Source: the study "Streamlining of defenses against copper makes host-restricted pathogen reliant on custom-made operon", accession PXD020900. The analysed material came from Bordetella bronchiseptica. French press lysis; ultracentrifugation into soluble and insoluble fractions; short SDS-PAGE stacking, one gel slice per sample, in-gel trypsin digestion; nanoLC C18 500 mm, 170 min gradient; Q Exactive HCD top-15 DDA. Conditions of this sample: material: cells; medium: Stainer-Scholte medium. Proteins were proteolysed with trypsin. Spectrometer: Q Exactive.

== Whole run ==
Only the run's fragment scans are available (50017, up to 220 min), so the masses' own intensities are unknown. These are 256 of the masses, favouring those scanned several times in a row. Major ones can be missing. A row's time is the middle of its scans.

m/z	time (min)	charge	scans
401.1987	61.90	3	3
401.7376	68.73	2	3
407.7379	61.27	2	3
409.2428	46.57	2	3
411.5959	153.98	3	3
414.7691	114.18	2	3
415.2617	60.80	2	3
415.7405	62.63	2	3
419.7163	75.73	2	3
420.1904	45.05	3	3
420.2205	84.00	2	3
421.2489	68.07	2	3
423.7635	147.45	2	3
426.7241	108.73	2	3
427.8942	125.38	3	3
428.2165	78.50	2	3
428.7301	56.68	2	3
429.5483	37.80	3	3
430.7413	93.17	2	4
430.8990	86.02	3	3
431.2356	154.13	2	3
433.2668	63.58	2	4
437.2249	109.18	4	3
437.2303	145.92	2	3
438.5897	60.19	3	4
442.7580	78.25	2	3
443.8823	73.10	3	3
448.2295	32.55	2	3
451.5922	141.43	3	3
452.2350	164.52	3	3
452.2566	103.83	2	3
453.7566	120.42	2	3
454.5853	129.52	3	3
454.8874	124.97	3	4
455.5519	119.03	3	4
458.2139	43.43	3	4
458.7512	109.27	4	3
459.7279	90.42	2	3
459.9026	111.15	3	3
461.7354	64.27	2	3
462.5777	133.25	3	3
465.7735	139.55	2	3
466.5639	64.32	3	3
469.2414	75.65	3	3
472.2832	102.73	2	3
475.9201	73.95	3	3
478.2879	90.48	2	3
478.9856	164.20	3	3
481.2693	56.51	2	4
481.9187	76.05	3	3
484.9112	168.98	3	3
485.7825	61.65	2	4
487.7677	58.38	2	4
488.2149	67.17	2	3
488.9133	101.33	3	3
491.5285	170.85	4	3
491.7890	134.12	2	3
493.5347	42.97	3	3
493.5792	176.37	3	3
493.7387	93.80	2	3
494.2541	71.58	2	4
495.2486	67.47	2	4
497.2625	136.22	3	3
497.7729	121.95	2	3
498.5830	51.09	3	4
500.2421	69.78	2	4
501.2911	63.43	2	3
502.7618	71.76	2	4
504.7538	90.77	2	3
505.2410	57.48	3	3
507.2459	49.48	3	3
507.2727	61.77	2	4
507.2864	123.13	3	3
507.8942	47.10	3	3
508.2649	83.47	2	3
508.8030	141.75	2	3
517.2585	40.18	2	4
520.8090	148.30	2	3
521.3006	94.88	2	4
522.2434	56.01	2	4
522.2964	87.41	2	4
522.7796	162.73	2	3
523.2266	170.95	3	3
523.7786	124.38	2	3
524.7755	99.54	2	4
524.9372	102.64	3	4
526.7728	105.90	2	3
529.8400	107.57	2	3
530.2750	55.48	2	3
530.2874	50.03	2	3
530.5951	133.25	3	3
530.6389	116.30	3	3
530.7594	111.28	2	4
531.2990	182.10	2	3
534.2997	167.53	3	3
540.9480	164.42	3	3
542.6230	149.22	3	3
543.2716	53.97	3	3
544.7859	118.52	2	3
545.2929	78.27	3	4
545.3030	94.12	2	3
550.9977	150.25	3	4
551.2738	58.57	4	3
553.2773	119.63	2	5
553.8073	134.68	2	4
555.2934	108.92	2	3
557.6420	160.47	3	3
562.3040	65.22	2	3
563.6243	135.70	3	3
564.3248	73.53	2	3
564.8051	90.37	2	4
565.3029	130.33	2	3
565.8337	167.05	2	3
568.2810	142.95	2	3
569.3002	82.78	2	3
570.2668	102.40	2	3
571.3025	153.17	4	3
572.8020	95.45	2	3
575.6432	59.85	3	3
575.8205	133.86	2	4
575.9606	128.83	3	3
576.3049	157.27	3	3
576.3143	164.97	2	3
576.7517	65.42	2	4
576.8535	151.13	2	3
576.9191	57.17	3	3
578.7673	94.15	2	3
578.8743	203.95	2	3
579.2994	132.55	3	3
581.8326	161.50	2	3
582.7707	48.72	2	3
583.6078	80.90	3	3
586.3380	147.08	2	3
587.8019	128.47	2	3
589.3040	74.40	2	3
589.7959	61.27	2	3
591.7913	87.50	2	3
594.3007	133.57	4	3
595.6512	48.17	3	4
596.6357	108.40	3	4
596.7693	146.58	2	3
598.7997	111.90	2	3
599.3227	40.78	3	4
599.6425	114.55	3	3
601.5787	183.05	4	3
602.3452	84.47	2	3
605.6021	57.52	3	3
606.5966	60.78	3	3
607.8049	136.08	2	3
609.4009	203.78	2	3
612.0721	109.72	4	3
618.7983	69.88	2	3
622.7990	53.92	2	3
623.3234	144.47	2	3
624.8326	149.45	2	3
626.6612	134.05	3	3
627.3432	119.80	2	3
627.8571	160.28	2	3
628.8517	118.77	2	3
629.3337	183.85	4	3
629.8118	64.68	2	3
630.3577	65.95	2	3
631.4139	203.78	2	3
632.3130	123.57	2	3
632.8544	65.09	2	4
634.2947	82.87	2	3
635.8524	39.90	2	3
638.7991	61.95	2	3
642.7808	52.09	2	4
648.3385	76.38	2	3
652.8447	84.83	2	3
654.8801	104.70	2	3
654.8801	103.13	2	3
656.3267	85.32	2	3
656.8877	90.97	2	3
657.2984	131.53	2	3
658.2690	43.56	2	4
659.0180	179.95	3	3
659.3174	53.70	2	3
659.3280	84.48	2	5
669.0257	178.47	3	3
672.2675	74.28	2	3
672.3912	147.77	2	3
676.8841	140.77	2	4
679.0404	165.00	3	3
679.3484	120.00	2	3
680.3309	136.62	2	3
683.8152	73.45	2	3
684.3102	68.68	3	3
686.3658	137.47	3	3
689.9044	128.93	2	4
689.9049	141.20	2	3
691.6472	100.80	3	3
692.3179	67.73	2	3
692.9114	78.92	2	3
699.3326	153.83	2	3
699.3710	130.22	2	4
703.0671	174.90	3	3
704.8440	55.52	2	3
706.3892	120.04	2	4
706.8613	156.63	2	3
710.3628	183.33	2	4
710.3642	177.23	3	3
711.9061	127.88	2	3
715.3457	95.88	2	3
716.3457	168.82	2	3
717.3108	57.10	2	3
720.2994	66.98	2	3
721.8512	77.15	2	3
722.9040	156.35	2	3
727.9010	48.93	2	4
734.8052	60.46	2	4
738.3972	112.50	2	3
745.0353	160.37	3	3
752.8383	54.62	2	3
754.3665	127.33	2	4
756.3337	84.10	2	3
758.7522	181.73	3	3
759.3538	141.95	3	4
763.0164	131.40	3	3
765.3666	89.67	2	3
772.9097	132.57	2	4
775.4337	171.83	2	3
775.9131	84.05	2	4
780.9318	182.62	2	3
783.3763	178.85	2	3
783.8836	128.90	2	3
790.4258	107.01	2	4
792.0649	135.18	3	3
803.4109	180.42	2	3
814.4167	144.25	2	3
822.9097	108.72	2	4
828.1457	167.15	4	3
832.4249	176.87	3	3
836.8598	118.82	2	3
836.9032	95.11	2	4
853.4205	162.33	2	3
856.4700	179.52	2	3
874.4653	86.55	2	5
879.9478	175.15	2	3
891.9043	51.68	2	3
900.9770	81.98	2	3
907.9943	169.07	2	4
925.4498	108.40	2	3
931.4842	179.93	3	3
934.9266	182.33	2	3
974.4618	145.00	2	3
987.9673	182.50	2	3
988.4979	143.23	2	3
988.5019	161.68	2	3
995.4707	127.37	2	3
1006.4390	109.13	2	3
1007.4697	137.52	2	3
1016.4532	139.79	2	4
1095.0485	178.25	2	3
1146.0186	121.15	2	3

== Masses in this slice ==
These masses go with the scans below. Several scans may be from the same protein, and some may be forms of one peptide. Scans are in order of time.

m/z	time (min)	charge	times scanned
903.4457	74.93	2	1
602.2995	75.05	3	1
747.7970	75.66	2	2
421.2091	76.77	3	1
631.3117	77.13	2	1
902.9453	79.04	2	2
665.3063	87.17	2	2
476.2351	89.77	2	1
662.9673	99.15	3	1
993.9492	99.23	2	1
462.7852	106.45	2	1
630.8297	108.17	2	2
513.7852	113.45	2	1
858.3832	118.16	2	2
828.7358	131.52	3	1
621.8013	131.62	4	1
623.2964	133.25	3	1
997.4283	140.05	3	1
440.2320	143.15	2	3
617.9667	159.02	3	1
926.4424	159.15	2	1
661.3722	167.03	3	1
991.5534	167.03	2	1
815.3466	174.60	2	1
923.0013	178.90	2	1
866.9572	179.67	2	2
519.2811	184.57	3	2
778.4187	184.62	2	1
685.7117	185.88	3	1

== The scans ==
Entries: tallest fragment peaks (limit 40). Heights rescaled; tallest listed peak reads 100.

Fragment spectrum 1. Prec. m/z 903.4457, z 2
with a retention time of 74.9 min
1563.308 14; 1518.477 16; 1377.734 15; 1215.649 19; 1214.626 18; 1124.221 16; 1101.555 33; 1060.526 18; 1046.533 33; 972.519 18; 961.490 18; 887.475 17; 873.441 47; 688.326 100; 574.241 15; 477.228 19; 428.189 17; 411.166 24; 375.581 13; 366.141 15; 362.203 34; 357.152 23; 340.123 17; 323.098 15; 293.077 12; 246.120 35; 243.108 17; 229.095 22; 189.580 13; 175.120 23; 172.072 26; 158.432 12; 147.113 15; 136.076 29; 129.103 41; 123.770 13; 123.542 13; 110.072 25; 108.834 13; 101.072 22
Possible peptides:
- NGGQAYLEVGKPNN(+0.98)GGTK selected as M+1 (70%)
Fragment matches: 101.072 -> immonium Q; 129.103 -> y1-H2O; 136.076 -> immonium Y; 147.113 -> y1; 172.072 -> b2; 229.095 -> b3; 243.108 -> int. GGQ; 340.123 -> b4-NH3; 357.152 -> b4; 362.203 -> y4; 411.166 -> b5-NH3; 428.189 -> b5; 477.228 -> y5; 574.241 -> y6-NH3; 688.326 -> y7; 873.441 -> y9; 972.519 -> y10; 1101.555 -> y11; 1214.626 -> b12

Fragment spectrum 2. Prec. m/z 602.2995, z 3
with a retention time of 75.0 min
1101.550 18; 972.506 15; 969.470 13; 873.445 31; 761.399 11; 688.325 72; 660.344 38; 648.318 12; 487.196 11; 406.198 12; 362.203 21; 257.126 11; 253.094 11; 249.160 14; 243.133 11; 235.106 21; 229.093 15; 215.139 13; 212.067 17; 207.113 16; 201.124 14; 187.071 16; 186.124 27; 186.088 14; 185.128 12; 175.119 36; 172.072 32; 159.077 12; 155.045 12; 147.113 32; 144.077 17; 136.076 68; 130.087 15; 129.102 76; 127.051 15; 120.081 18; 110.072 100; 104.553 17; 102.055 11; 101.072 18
Possible peptides:
- NGGQAYLEVGKPNN(+0.98)GGTK (80%)
- NGGQAYLEVGKPN(+0.98)NGGTK (10%)
Localization is not certain.
Fragment matches, taking the likeliest candidate: 101.072 -> immonium Q; 102.055 -> immonium E; 129.102 -> y1-H2O; 130.087 -> y1-NH3; 136.076 -> immonium Y; 144.077 -> a2; 147.113 -> y1; 155.045 -> b2-NH3; 172.072 -> b2; 212.067 -> b3-NH3; 229.093 -> b3; 257.126 -> int. GQA; 362.203 -> y4; 406.198 -> int. YLE; 688.325 -> y7; 873.445 -> y9; 972.506 -> y10; 1101.550 -> y11

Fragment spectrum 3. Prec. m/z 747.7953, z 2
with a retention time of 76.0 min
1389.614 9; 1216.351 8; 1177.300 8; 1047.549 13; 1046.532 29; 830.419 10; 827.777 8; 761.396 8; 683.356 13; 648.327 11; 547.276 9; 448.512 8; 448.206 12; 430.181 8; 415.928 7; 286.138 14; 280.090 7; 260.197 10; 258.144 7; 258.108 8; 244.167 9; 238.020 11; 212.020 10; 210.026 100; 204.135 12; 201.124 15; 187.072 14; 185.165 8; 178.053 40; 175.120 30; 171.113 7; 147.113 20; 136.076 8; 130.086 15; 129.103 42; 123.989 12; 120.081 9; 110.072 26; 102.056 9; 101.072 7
Possible peptides: not identified

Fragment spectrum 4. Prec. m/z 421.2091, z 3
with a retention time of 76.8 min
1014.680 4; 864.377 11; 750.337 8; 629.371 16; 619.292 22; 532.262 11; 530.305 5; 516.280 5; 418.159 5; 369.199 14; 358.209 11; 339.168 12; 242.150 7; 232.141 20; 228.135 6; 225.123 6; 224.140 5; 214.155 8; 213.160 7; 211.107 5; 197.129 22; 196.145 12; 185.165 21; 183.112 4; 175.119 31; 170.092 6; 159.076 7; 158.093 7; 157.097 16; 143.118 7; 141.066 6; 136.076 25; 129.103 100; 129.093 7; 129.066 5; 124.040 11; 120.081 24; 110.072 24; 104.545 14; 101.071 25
Possible peptides:
- GVQLNMSYHGR (99%)
Fragment matches: 101.071 -> immonium Q; 110.072 -> immonium H; 129.103 -> a2; 136.076 -> immonium Y; 157.097 -> b2; 158.093 -> y1-NH3; 175.119 -> y1; 214.155 -> int. QL-CO; 228.135 -> int. VQ; 232.141 -> y2; 242.150 -> int. QL; 369.199 -> y3; 532.262 -> y4; 619.292 -> y5; 750.337 -> y6; 864.377 -> y7

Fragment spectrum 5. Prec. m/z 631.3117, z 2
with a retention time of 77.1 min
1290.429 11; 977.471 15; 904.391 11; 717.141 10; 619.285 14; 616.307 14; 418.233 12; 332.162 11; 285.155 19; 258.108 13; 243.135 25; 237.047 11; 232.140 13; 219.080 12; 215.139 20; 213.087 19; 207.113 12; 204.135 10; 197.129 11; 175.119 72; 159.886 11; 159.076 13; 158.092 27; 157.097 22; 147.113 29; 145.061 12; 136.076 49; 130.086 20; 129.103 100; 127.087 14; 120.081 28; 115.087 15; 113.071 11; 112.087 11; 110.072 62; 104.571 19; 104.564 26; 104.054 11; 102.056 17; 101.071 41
The same neutral mass as scan 4, in a different charge state and at about the same time. Recurring here: that scan's b2, y1, y2 and y5.
Possible peptides:
- GVQLNMSYHGR (95%)
Fragment matches: 101.071 -> immonium Q; 104.054 -> immonium M; 110.072 -> immonium H; 112.087 -> immonium R-NH3; 129.103 -> a2; 136.076 -> immonium Y; 157.097 -> b2; 158.092 -> y1-NH3; 175.119 -> y1; 219.080 -> int. MS; 232.140 -> y2; 285.155 -> b3; 619.285 -> y5; 977.471 -> y8

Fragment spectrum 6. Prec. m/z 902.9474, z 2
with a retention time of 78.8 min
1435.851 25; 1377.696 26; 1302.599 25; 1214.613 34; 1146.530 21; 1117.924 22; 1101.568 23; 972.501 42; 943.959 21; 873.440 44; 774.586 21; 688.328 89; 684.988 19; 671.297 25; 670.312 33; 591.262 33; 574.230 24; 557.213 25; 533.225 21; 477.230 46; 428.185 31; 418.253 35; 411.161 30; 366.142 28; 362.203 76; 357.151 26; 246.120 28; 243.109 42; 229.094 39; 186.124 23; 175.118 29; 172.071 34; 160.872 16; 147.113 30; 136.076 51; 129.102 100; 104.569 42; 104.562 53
Possible peptides:
- NGGQAYLEVGKPNN(+0.98)GGTK (95%)
Fragment matches: 129.102 -> y1-H2O; 136.076 -> immonium Y; 147.113 -> y1; 172.071 -> b2; 186.124 -> int. GK; 229.094 -> b3; 243.109 -> int. GGQ; 357.151 -> b4; 362.203 -> y4; 411.161 -> b5-NH3; 428.185 -> b5; 477.230 -> y5; 574.230 -> b6-NH3; 670.312 -> y7-H2O; 671.297 -> y7-NH3; 688.328 -> y7; 873.440 -> y9; 972.501 -> y10; 1101.568 -> y11; 1214.613 -> b12; 1377.696 -> y13

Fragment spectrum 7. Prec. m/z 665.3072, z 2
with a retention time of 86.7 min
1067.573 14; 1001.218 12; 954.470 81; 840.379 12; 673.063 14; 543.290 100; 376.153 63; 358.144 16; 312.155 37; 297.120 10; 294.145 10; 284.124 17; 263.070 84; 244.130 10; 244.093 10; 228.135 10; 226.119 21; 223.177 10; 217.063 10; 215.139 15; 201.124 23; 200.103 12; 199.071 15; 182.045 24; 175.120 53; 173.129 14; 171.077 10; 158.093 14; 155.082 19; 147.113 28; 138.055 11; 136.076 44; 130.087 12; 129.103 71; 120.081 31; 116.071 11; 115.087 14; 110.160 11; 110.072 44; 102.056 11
Possible peptides:
- M(+15.99)DLPQADPEAAR (90%)
Fragment matches: 102.056 -> immonium E; 158.093 -> y1-NH3; 175.120 -> y1; 199.071 -> b2-CH4SO; 200.103 -> int. QA; 226.119 -> int. PQ; 263.070 -> b2; 284.124 -> int. ADP; 312.155 -> b3-CH4SO; 358.144 -> b3-H2O; 376.153 -> b3; 543.290 -> y5; 840.379 -> y8-NH3; 954.470 -> y9

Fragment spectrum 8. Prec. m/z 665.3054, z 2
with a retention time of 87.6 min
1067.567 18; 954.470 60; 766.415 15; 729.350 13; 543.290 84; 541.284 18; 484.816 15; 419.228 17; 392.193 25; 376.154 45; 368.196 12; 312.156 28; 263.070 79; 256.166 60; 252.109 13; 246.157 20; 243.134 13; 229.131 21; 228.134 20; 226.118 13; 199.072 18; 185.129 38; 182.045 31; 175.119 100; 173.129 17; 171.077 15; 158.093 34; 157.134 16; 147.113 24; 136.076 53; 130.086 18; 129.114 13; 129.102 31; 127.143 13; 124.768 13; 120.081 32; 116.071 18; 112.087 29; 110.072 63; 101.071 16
Same precursor as scan 7. The peaks in common include that scan's b2, b3, y1, y5 and y9.
Possible peptides:
- M(+15.99)DLPQADPEAAR (99%)
Fragment matches: 101.071 -> immonium Q; 112.087 -> immonium R-NH3; 129.114 -> immonium R; 158.093 -> y1-NH3; 175.119 -> y1; 199.072 -> b2-CH4SO; 226.118 -> int. PQ; 229.131 -> y2-NH3; 246.157 -> y2; 263.070 -> b2; 312.156 -> b3-CH4SO; 376.154 -> b3; 543.290 -> y5; 729.350 -> y7; 954.470 -> y9

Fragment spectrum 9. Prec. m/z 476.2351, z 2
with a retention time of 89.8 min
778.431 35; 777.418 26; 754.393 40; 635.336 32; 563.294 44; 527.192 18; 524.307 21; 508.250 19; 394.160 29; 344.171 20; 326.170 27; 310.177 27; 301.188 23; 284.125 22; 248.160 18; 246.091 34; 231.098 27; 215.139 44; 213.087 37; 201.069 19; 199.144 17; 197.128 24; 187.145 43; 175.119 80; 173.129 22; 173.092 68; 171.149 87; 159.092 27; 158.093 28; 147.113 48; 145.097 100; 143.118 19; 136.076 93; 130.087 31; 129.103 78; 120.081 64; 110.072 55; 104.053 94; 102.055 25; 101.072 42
Possible peptides:
- MNAPDLYK (99%)
Fragment matches: 104.053 -> immonium M; 129.103 -> y1-H2O; 130.087 -> y1-NH3; 136.076 -> immonium Y; 147.113 -> y1; 246.091 -> b2; 284.125 -> int. APD; 310.177 -> y2; 326.170 -> int. PDL; 635.336 -> y5

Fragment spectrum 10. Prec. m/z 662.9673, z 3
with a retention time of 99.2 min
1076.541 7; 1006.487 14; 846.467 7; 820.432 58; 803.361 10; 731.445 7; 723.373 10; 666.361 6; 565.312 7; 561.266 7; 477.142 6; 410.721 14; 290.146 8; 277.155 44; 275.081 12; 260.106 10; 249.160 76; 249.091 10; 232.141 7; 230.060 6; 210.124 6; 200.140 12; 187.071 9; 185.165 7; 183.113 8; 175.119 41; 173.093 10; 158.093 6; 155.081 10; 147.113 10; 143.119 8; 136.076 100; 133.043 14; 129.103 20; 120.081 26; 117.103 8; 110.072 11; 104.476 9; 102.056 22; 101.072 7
Possible peptides:
- YLVC(+57.02)NSDEGEPGTFKDR (99%)
Fragment matches: 102.056 -> immonium E; 120.081 -> immonium F; 133.043 -> immonium C(cam); 136.076 -> immonium Y; 155.081 -> int. PG; 158.093 -> y1-NH3; 175.119 -> y1; 187.071 -> int. EG; 249.160 -> a2; 260.106 -> int. VC(+57.02); 275.081 -> int. C(+57.02)N; 277.155 -> b2; 290.146 -> y2; 410.721 -> y7 2+; 477.142 -> int. C(+57.02)NSD; 565.312 -> y4; 666.361 -> y5; 723.373 -> y6; 820.432 -> y7; 1006.487 -> y9

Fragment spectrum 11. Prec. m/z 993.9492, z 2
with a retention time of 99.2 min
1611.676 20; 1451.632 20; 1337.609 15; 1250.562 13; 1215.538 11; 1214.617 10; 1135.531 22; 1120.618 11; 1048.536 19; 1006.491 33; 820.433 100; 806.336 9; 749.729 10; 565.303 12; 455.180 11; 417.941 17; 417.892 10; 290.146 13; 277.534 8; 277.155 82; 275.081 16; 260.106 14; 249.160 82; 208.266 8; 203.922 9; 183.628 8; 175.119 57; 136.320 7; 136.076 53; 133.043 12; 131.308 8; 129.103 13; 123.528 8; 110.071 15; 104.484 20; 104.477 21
The same neutral mass as scan 10, at another charge and at about the same time. The peaks in common include that scan's b2, y1, y2, y4, y7 and y9.
Possible peptides:
- YLVC(+57.02)NSDEGEPGTFKDR (99%)
Fragment matches: 133.043 -> immonium C(cam); 136.076 -> immonium Y; 175.119 -> y1; 249.160 -> a2; 260.106 -> int. VC(+57.02); 275.081 -> int. C(+57.02)N; 277.155 -> b2; 290.146 -> y2; 565.303 -> y4; 806.336 -> y14 2+; 820.433 -> y7; 1006.491 -> y9; 1135.531 -> y10; 1250.562 -> y11; 1337.609 -> y12; 1451.632 -> y13; 1611.676 -> y14

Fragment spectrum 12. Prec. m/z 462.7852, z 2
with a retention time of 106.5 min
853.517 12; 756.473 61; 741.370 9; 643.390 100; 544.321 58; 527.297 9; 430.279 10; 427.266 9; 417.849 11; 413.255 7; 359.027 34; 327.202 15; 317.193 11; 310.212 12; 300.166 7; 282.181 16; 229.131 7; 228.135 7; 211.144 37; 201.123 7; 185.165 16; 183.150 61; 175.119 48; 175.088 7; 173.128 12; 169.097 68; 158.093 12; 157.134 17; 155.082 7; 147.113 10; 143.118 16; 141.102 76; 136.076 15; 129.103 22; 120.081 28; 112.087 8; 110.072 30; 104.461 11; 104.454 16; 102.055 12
Possible peptides:
- APLVNLAAR (99%)
Fragment matches: 112.087 -> immonium R-NH3; 141.102 -> a2; 158.093 -> y1-NH3; 169.097 -> b2; 175.119 -> y1; 183.150 -> int. PL-CO; 211.144 -> int. PL; 228.135 -> int. NL; 229.131 -> y2-NH3; 282.181 -> b3; 300.166 -> y3-NH3; 310.212 -> int. PLV; 317.193 -> y3; 327.202 -> int. LVN; 413.255 -> y4-NH3; 427.266 -> y8 2+; 430.279 -> y4; 527.297 -> y5-NH3; 544.321 -> y5; 643.390 -> y6; 756.473 -> y7

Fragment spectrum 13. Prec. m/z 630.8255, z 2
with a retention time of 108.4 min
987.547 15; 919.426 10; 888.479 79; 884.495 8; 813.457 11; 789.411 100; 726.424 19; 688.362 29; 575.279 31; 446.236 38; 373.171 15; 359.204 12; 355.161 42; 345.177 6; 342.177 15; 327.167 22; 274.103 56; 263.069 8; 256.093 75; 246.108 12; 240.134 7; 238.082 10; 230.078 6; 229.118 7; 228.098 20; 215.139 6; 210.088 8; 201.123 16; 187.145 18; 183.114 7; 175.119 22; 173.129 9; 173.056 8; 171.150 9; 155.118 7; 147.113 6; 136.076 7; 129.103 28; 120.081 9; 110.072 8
Possible peptides:
- DGTVVTIESPSR (99%)
Fragment matches: 173.056 -> b2; 173.129 -> int. TV-CO; 175.119 -> y1; 183.114 -> int. TV-H2O; 187.145 -> int. TI-CO; 201.123 -> int. TV; 215.139 -> int. TI; 246.108 -> a3; 256.093 -> b3-H2O; 274.103 -> b3; 342.177 -> y3-NH3; 345.177 -> a4; 355.161 -> b4-H2O; 359.204 -> y3; 373.171 -> b4; 446.236 -> y4; 575.279 -> y5; 688.362 -> y6; 789.411 -> y7; 888.479 -> y8; 987.547 -> y9

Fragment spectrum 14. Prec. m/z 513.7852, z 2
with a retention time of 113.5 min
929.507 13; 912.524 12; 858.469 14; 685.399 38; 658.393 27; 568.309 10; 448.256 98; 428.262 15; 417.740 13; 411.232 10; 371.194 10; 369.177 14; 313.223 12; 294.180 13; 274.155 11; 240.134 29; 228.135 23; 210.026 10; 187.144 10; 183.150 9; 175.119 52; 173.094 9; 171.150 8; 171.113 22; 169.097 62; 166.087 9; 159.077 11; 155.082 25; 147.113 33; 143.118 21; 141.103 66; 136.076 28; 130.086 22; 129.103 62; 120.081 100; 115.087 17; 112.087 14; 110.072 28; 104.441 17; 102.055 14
Possible peptides:
- PAAEPLPGFK (99%)
Fragment matches: 102.055 -> immonium E; 120.081 -> immonium F; 129.103 -> y1-H2O; 130.086 -> y1-NH3; 141.103 -> a2; 147.113 -> y1; 155.082 -> int. PG; 169.097 -> b2; 240.134 -> b3; 294.180 -> y2; 369.177 -> b4; 448.256 -> y4; 658.393 -> y6; 858.469 -> y8; 929.507 -> y9

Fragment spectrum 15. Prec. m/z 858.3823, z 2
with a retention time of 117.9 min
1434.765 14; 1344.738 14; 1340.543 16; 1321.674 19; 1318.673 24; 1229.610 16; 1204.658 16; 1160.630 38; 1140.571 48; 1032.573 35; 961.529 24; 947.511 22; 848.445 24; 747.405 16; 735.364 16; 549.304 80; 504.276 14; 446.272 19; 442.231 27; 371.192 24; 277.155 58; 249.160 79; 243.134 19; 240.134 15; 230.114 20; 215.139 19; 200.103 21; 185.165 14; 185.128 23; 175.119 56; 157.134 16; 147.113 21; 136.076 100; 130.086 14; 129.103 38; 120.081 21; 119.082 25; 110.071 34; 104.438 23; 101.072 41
Compared with scan 10, this peptide measures about 271.13 Da lighter. Shared peaks include scan 10's b2. Shifted by that mass: that scan's y7 to 549.304 (y5 here), y9 to 735.364 (y7 here).
Possible peptides:
- YLVC(+57.02)NSDEGEPGTFK (90%)
Fragment matches: 120.081 -> immonium F; 129.103 -> y1-H2O; 130.086 -> y1-NH3; 136.076 -> immonium Y; 147.113 -> y1; 249.160 -> a2; 277.155 -> b2; 549.304 -> y5; 735.364 -> y7; 1340.543 -> y12

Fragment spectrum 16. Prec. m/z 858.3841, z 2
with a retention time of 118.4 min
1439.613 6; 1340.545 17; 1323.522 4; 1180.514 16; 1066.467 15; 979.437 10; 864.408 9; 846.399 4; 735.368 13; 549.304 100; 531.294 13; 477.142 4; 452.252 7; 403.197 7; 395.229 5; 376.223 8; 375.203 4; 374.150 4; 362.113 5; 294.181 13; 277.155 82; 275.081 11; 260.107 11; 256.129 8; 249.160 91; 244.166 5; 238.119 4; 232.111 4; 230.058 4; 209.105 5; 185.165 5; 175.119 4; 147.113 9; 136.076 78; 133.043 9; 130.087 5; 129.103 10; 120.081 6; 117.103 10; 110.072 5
The same precursor as scan 15. The peaks in common include that scan's b2, y1, y5, y7 and y12.
Possible peptides:
- YLVC(+57.02)NSDEGEPGTFK (99%)
Fragment matches: 120.081 -> immonium F; 129.103 -> y1-H2O; 130.087 -> y1-NH3; 133.043 -> immonium C(cam); 136.076 -> immonium Y; 147.113 -> y1; 232.111 -> int. VC(+57.02)-CO; 238.119 -> int. PGT-H2O; 249.160 -> a2; 256.129 -> int. PGT; 260.107 -> int. VC(+57.02); 275.081 -> int. C(+57.02)N; 277.155 -> b2; 294.181 -> y2; 362.113 -> int. C(+57.02)NS; 374.150 -> int. VC(+57.02)N; 376.223 -> b3; 395.229 -> y3; 403.197 -> int. PGTF; 452.252 -> y4; 477.142 -> int. C(+57.02)NSD; 531.294 -> y5-H2O; 549.304 -> y5; 735.368 -> y7; 846.399 -> y8-H2O; 864.408 -> y8; 979.437 -> y9; 1066.467 -> y10; 1180.514 -> y11; 1323.522 -> y12-NH3; 1340.545 -> y12; 1439.613 -> y13

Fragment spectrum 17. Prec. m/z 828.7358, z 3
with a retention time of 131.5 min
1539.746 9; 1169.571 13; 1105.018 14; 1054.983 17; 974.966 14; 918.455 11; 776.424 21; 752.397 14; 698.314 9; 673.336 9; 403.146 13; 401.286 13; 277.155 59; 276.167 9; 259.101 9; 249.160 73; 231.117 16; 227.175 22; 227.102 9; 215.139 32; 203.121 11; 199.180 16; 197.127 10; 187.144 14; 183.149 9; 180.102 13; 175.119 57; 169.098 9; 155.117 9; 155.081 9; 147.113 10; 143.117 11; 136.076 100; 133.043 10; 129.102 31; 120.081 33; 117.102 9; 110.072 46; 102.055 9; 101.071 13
Against scan 11, this peptide measures about 497.30 Da heavier. The peaks in common include scan 11's b2 and y1. Shifted by that mass, divided by the ion's charge: that scan's y14 2+ to 1054.983 (y18 2+ here).
Possible peptides:
- YLVC(+57.02)NSDEGEPGTFKDRDILR (90%)
Fragment matches: 102.055 -> immonium E; 120.081 -> immonium F; 133.043 -> immonium C(cam); 136.076 -> immonium Y; 155.081 -> int. PG; 175.119 -> y1; 199.180 -> int. IL-CO; 227.102 -> int. EP; 227.175 -> int. IL; 249.160 -> a2; 277.155 -> b2; 401.286 -> y3; 752.397 -> y13 2+; 974.966 -> y17 2+; 1054.983 -> y18 2+

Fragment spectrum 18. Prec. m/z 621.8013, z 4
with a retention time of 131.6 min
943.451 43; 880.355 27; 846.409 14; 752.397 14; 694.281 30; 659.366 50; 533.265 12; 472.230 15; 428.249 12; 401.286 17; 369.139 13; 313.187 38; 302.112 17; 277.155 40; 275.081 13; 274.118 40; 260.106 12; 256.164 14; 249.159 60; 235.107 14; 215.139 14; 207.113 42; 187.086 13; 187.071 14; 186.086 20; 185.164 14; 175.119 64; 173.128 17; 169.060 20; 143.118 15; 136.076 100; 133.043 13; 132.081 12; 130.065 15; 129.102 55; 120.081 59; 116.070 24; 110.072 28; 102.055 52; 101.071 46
The same neutral mass as scan 17, in a different charge state and at about the same time. Shared peaks include scan 17's b2, y1, y3 and y13 2+.
Possible peptides:
- YLVC(+57.02)NSDEGEPGTFKDRDILR (90%)
Fragment matches: 102.055 -> immonium E; 120.081 -> immonium F; 133.043 -> immonium C(cam); 136.076 -> immonium Y; 175.119 -> y1; 249.159 -> a2; 277.155 -> b2; 401.286 -> y3; 659.366 -> y11 2+; 752.397 -> y13 2+

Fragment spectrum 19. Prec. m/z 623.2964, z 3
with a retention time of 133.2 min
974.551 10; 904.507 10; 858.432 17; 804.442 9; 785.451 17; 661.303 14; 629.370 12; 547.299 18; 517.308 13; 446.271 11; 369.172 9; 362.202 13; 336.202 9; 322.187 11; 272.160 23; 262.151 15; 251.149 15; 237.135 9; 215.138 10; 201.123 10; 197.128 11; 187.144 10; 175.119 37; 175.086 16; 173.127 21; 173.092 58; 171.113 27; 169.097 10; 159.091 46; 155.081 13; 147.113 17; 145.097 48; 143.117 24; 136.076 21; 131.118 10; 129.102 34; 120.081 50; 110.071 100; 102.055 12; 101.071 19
Possible peptides:
- HIAPQIM(+15.99)ADVDGENWR (90%)
Fragment matches: 101.071 -> immonium Q; 102.055 -> immonium E; 110.071 -> immonium H; 159.091 -> immonium W; 175.119 -> y1; 251.149 -> b2; 322.187 -> b3; 547.299 -> b5; 661.303 -> y5

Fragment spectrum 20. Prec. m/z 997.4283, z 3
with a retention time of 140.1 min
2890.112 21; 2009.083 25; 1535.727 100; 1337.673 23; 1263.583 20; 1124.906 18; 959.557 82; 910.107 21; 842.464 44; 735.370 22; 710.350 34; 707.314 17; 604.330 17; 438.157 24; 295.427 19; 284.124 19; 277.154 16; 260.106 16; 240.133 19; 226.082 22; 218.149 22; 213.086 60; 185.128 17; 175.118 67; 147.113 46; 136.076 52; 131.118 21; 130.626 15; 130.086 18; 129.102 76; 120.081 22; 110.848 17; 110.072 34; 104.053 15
Possible peptides: none found

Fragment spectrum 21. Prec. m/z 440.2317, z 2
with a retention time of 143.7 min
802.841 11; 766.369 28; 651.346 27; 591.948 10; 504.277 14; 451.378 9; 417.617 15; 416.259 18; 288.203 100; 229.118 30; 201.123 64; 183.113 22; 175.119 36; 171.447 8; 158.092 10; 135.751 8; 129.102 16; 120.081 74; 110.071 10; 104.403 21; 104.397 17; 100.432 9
Possible peptides:
- LDFTDLR (99%)
Fragment matches: 120.081 -> immonium F; 158.092 -> y1-NH3; 175.119 -> y1; 201.123 -> a2; 229.118 -> b2; 288.203 -> y2; 504.277 -> y4; 651.346 -> y5; 766.369 -> y6

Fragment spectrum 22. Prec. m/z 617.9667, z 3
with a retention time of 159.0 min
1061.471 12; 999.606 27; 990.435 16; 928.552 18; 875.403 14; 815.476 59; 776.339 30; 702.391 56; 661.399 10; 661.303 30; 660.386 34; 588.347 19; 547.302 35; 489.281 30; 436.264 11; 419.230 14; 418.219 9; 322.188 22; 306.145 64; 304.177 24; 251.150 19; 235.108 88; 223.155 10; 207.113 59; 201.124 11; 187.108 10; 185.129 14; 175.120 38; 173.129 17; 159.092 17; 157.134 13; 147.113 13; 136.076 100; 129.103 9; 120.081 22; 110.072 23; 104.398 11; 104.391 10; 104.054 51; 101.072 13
Against scan 19, this peptide measures about 15.99 Da lighter. Recurring here: scan 19's b2, b3, b5, y1 and y5.
Possible peptides:
- HIAPQIMADVDGENWR (99%)
Fragment matches: 101.072 -> immonium Q; 104.054 -> immonium M; 110.072 -> immonium H; 159.092 -> immonium W; 175.120 -> y1; 223.155 -> a2; 251.150 -> b2; 304.177 -> b3-H2O; 322.188 -> b3; 547.302 -> b5; 660.386 -> b6; 661.303 -> y5; 776.339 -> y6; 875.403 -> y7; 990.435 -> y8; 1061.471 -> y9
Likely also present: YAALLNVSINR (2+, m/z 617.35): 235.108 -> b2; 306.145 -> b3; 419.230 -> b4; 489.281 -> y4; 588.347 -> y5; 702.391 -> y6; 815.476 -> y7; 999.606 -> y9

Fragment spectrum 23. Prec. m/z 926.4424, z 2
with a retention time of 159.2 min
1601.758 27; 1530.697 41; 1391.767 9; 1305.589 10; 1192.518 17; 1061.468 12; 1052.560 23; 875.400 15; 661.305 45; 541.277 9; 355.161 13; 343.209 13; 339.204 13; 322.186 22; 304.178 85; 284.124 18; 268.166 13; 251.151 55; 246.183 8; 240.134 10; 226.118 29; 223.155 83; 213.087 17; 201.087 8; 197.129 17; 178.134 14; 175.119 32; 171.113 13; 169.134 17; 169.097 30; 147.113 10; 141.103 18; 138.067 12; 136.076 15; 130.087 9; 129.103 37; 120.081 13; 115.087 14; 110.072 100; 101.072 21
The same neutral mass as scan 22, in a different charge state and at about the same time. Recurring here: scan 22's b2, b3, y1, y5, y7 and y9.
Possible peptides:
- HIAPQIMADVDGENWR (99%)
Fragment matches: 101.072 -> immonium Q; 110.072 -> immonium H; 141.103 -> int. AP-CO; 169.097 -> int. AP; 175.119 -> y1; 223.155 -> a2; 226.118 -> int. PQ; 251.151 -> b2; 304.178 -> b3-H2O; 322.186 -> b3; 339.204 -> int. PQI; 541.277 -> int. PQIMA; 661.305 -> y5; 875.400 -> y7; 1061.468 -> y9; 1192.518 -> y10; 1305.589 -> y11; 1530.697 -> y13; 1601.758 -> y14

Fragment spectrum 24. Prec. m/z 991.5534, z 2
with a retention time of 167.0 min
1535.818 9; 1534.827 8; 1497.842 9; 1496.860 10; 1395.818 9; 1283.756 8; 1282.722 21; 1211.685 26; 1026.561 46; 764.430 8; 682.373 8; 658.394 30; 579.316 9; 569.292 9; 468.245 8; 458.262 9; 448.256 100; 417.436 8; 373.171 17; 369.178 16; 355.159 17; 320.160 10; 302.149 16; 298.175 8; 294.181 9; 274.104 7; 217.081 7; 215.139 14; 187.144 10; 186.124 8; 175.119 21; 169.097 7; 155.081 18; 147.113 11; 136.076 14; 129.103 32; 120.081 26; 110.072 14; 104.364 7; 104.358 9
Compared with scan 14, the neutral mass is about 955.54 Da heavier. Recurring here: scan 14's y1, y2, y4 and y6.
Possible peptides:
- VGDTITLAGKPAAEPLPGFK (99%)
Fragment matches: 120.081 -> immonium F; 129.103 -> a2; 147.113 -> y1; 155.081 -> int. PG; 169.097 -> int. PA; 186.124 -> int. GK; 187.144 -> int. TI-CO; 215.139 -> int. TI; 217.081 -> int. DT; 274.104 -> int. GDT; 294.181 -> y2; 302.149 -> int. PGF; 355.159 -> b4-H2O; 369.178 -> int. PAAE; 373.171 -> b4; 448.256 -> y4; 468.245 -> b5-H2O; 569.292 -> b6-H2O; 579.316 -> int. PAAEPL; 658.394 -> y6; 682.373 -> b7-H2O; 1026.561 -> y10; 1211.685 -> y12; 1282.722 -> y13; 1395.818 -> y14; 1496.860 -> y15; 1534.827 -> b16; 1535.818 -> b16 13C

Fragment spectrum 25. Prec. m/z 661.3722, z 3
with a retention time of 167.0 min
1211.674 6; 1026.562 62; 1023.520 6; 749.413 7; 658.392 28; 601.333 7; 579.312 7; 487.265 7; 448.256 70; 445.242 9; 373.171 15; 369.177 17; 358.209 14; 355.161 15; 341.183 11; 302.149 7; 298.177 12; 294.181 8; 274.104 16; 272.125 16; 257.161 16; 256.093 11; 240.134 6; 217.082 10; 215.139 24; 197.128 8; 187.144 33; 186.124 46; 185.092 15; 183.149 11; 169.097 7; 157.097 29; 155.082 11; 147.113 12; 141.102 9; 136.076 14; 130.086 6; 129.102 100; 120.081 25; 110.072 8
Same neutral mass as scan 24, at another charge and at about the same time. Recurring here: that scan's b4, y1, y2, y4, y6, y10 and y12.
Possible peptides:
- VGDTITLAGKPAAEPLPGFK (90%)
Fragment matches: 120.081 -> immonium F; 129.102 -> a2; 130.086 -> y1-NH3; 141.102 -> int. PA-CO; 147.113 -> y1; 155.082 -> int. PG; 157.097 -> b2; 169.097 -> int. PA; 186.124 -> int. GK; 187.144 -> int. TI-CO; 197.128 -> int. TI-H2O; 215.139 -> int. TI; 217.082 -> int. DT; 240.134 -> int. PAA; 256.093 -> int. GDT-H2O; 257.161 -> int. AGK; 272.125 -> b3; 274.104 -> int. GDT; 294.181 -> y2; 302.149 -> int. PGF; 355.161 -> b4-H2O; 369.177 -> int. PAAE; 373.171 -> b4; 448.256 -> y4; 579.312 -> int. PAAEPL; 658.392 -> y6; 1026.562 -> y10; 1211.674 -> y12

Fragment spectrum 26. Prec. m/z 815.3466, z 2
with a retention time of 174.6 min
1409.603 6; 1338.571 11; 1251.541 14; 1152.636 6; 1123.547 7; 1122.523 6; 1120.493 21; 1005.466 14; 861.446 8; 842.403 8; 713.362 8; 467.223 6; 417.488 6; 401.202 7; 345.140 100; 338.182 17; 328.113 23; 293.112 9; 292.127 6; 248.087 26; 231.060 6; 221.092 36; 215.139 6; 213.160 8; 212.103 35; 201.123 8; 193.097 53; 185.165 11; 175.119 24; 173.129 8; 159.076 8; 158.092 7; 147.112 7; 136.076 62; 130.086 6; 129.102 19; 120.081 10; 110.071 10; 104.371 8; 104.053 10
Possible peptides:
- GYASMDYEFVEYR (99%)
Fragment matches: 104.053 -> immonium M; 120.081 -> immonium F; 136.076 -> immonium Y; 158.092 -> y1-NH3; 159.076 -> int. AS; 175.119 -> y1; 193.097 -> a2; 221.092 -> b2; 292.127 -> b3; 293.112 -> int. YE; 338.182 -> y2; 467.223 -> y3; 713.362 -> y5; 842.403 -> y6; 1005.466 -> y7; 1120.493 -> y8; 1251.541 -> y9; 1338.571 -> y10; 1409.603 -> y11

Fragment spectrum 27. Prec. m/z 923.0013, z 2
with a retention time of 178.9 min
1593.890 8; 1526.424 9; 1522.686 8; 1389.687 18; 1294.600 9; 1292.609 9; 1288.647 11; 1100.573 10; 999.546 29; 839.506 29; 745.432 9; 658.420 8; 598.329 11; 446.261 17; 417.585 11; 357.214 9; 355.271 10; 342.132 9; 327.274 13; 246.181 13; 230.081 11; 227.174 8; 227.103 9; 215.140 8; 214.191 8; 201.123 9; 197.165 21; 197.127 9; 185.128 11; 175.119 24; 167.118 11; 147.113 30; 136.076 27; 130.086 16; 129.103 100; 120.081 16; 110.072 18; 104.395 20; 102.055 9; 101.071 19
Possible peptides:
- KILTTGMTPEDVIAEVK (99%)
Fragment matches: 102.055 -> immonium E; 129.103 -> y1-H2O; 130.086 -> y1-NH3; 147.113 -> y1; 214.191 -> a2; 246.181 -> y2; 327.274 -> a3; 342.132 -> int. PED; 355.271 -> b3; 357.214 -> y3-H2O; 446.261 -> y4; 658.420 -> y6; 745.432 -> b7; 999.546 -> y9; 1100.573 -> y10; 1288.647 -> y12; 1389.687 -> y13

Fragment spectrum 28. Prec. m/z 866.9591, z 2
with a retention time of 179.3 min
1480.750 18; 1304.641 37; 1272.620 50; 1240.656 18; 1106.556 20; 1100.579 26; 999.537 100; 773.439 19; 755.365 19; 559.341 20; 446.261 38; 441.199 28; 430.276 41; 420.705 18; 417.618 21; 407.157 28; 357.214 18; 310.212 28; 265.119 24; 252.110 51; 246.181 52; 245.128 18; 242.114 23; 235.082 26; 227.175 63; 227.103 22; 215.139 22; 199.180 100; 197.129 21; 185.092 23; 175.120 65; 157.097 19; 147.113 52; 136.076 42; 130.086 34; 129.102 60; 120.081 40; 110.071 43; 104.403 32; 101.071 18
Relative to scan 27, this peptide measures about 112.08 Da lighter. Shared peaks include scan 27's y1, y2, y4, y9 and y10.
Possible peptides:
- ILTTGM(+15.99)TPEDVIAEVK (99%)
Fragment matches: 129.102 -> y1-H2O; 130.086 -> y1-NH3; 147.113 -> y1; 197.129 -> int. LT-H2O; 199.180 -> a2; 215.139 -> int. LT; 227.103 -> int. PE; 227.175 -> b2; 246.181 -> y2; 310.212 -> b3-H2O; 357.214 -> y3-H2O; 407.157 -> int. TTGM(+15.99); 441.199 -> int. PEDV; 446.261 -> y4; 559.341 -> y5; 773.439 -> y7; 999.537 -> y9; 1100.579 -> y10; 1304.641 -> y12

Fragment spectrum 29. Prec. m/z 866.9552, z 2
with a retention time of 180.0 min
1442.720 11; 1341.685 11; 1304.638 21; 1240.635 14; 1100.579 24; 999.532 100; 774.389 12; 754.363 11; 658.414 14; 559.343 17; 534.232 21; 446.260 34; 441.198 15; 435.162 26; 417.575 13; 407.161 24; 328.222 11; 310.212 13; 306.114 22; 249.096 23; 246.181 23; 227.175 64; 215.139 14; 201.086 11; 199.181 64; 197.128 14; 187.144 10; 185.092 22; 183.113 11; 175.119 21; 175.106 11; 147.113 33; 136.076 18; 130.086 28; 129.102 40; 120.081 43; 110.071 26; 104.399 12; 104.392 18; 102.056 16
The same precursor as scan 28. Recurring here: that scan's b2, y1, y2, y4, y5, y9, y10 and y12.
Possible peptides:
- ILTTGM(+15.99)TPEDVIAEVK (99%)
Fragment matches: 102.056 -> immonium E; 129.102 -> y1-H2O; 130.086 -> y1-NH3; 147.113 -> y1; 187.144 -> int. LT-CO; 197.128 -> int. LT-H2O; 199.181 -> a2; 201.086 -> int. AE; 215.139 -> int. LT; 227.175 -> b2; 246.181 -> y2; 306.114 -> int. TGM(+15.99); 310.212 -> b3-H2O; 328.222 -> b3; 407.161 -> int. TTGM(+15.99); 441.198 -> int. PEDV; 446.260 -> y4; 559.343 -> y5; 658.414 -> y6; 999.532 -> y9; 1100.579 -> y10; 1240.635 -> y12-CH4SO; 1304.638 -> y12; 1341.685 -> y13-CH4SO

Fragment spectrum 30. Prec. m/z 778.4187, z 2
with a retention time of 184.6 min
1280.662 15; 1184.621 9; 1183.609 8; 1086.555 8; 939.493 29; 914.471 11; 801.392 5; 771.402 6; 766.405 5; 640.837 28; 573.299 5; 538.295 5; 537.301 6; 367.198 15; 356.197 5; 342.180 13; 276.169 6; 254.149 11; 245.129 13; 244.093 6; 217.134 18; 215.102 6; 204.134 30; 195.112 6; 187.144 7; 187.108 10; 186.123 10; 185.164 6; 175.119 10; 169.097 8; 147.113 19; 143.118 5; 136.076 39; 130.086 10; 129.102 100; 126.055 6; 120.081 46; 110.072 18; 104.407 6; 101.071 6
Possible peptides:
- FKPPFPASFGLYGK (99%)
Fragment matches: 120.081 -> immonium F; 129.102 -> y1-H2O; 130.086 -> y1-NH3; 136.076 -> immonium Y; 147.113 -> y1; 169.097 -> int. PA; 186.123 -> y2-H2O; 187.108 -> y2-NH3; 195.112 -> int. PP; 204.134 -> y2; 217.134 -> int. PF-CO; 245.129 -> int. PF; 276.169 -> b2; 342.180 -> int. PPF; 356.197 -> b3-NH3; 367.198 -> y3; 537.301 -> y5; 573.299 -> int. PASFGL; 640.837 -> y12 2+; 771.402 -> y7; 939.493 -> y9; 1086.555 -> y10; 1183.609 -> y11; 1184.621 -> y11 13C; 1280.662 -> y12

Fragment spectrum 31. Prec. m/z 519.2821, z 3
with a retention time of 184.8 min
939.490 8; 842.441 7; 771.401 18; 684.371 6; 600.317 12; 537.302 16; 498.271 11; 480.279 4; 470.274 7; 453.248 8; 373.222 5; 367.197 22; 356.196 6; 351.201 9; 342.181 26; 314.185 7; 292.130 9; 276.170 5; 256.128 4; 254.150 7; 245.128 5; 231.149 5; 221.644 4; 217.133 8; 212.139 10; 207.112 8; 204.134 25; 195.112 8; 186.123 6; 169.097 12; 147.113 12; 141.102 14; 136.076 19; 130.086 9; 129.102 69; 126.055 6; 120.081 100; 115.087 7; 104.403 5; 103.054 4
Same neutral mass as scan 30, in a different charge state and at about the same time. Shared peaks include that scan's b2, y1, y2, y3, y5, y7 and y9.
Possible peptides:
- FKPPFPASFGLYGK (99%)
Fragment matches: 120.081 -> immonium F; 129.102 -> y1-H2O; 130.086 -> y1-NH3; 136.076 -> immonium Y; 141.102 -> int. PA-CO; 147.113 -> y1; 169.097 -> int. PA; 186.123 -> y2-H2O; 195.112 -> int. PP; 204.134 -> y2; 217.133 -> int. PF-CO; 245.128 -> int. PF; 256.128 -> int. PAS; 276.170 -> b2; 292.130 -> int. SFG; 342.181 -> int. PPF; 356.196 -> b3-NH3; 367.197 -> y3; 373.222 -> b3; 453.248 -> b4-NH3; 470.274 -> b4; 480.279 -> y4; 537.302 -> y5; 600.317 -> b5-NH3; 684.371 -> y6; 771.401 -> y7; 842.441 -> y8; 939.490 -> y9

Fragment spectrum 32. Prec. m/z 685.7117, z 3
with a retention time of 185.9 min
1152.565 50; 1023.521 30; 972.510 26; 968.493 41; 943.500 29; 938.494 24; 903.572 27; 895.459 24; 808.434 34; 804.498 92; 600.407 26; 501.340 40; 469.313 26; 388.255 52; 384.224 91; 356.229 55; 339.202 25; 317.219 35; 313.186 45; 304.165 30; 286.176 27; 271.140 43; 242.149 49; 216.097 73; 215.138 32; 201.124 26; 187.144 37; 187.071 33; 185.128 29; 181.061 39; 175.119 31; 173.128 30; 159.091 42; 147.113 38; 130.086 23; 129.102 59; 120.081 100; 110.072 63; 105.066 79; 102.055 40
Possible peptides:
- SQPRPELSAGEVGFVIAGIK (99%)
Fragment matches: 102.055 -> immonium E; 120.081 -> immonium F; 129.102 -> y1-H2O; 130.086 -> y1-NH3; 147.113 -> y1; 216.097 -> b2; 242.149 -> int. IAG; 304.165 -> int. VGF; 317.219 -> y3; 388.255 -> y4; 501.340 -> y5; 600.407 -> y6; 804.498 -> y8; 808.434 -> b7; 895.459 -> b8; 903.572 -> y9; 1023.521 -> b10; 1152.565 -> b11

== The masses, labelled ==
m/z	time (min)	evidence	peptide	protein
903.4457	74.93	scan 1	NGGQAYLEVGKPNN(+0.98)GGTK selected as M+1 (uncertain)	nuoF, if the peptide is right
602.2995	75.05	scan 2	NGGQAYLEVGKPNN(+0.98)GGTK (site uncertain)	nuoF
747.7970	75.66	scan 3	no label	-
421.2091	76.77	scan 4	GVQLNMSYHGR	lepA
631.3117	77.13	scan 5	GVQLNMSYHGR	lepA
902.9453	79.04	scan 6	NGGQAYLEVGKPNN(+0.98)GGTK	nuoF
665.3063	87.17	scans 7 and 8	M(+15.99)DLPQADPEAAR	lepA
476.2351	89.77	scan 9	MNAPDLYK	nuoF
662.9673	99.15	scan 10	YLVC(+57.02)NSDEGEPGTFKDR	nuoF
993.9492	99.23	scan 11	YLVC(+57.02)NSDEGEPGTFKDR	nuoF
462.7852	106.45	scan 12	APLVNLAAR	Long-chain-fatty-acid--CoA ligase (A0ABR4RB04)
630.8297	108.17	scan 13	DGTVVTIESPSR	lepA
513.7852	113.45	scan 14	PAAEPLPGFK	lepA
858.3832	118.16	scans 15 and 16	YLVC(+57.02)NSDEGEPGTFK	nuoF
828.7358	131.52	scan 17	YLVC(+57.02)NSDEGEPGTFKDRDILR	nuoF
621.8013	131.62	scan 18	YLVC(+57.02)NSDEGEPGTFKDRDILR	nuoF
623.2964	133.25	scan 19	HIAPQIM(+15.99)ADVDGENWR	nuoF
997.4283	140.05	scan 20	no label	-
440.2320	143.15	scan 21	LDFTDLR	Long-chain-fatty-acid--CoA ligase (A0ABR4RB04)
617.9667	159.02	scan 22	HIAPQIMADVDGENWR	nuoF
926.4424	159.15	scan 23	HIAPQIMADVDGENWR	nuoF
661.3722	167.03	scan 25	VGDTITLAGKPAAEPLPGFK	lepA
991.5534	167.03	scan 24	VGDTITLAGKPAAEPLPGFK	lepA
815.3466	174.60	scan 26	GYASMDYEFVEYR	lepA
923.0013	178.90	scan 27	KILTTGMTPEDVIAEVK	nuoF
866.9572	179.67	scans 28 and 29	ILTTGM(+15.99)TPEDVIAEVK	nuoF
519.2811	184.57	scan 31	FKPPFPASFGLYGK	nuoF
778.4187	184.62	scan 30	FKPPFPASFGLYGK	nuoF
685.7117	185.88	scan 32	SQPRPELSAGEVGFVIAGIK	lepA

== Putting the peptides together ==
- Scans 2, 6, 9, 10, 11, 15, 16, 17, 18, 19, 22, 23, 27, 28, 29, 30 and 31: 9 peptides of NADH-quinone oxidoreductase subunit F (nuoF, A0ABR4RLX1). These scans cover residues 1-8, 32-47, 62-78, 108-128, 221-234 and 253-270 of its 455 residues. Scan 1 may belong here too.
- Scans 4, 5, 7, 8, 13, 14, 24, 25, 26 and 32: 7 peptides of Elongation factor 4 (lepA, Q7WD30). These scans cover residues 133-144, 244-263, 270-289, 378-389, 427-437 and 464-476 of its 597 residues.
- Scans 12 and 21: 2 peptides of Long-chain-fatty-acid--CoA ligase (fadD_2, A0ABR4RB04). These scans cover residues 160-168 and 324-330 of its 558 residues.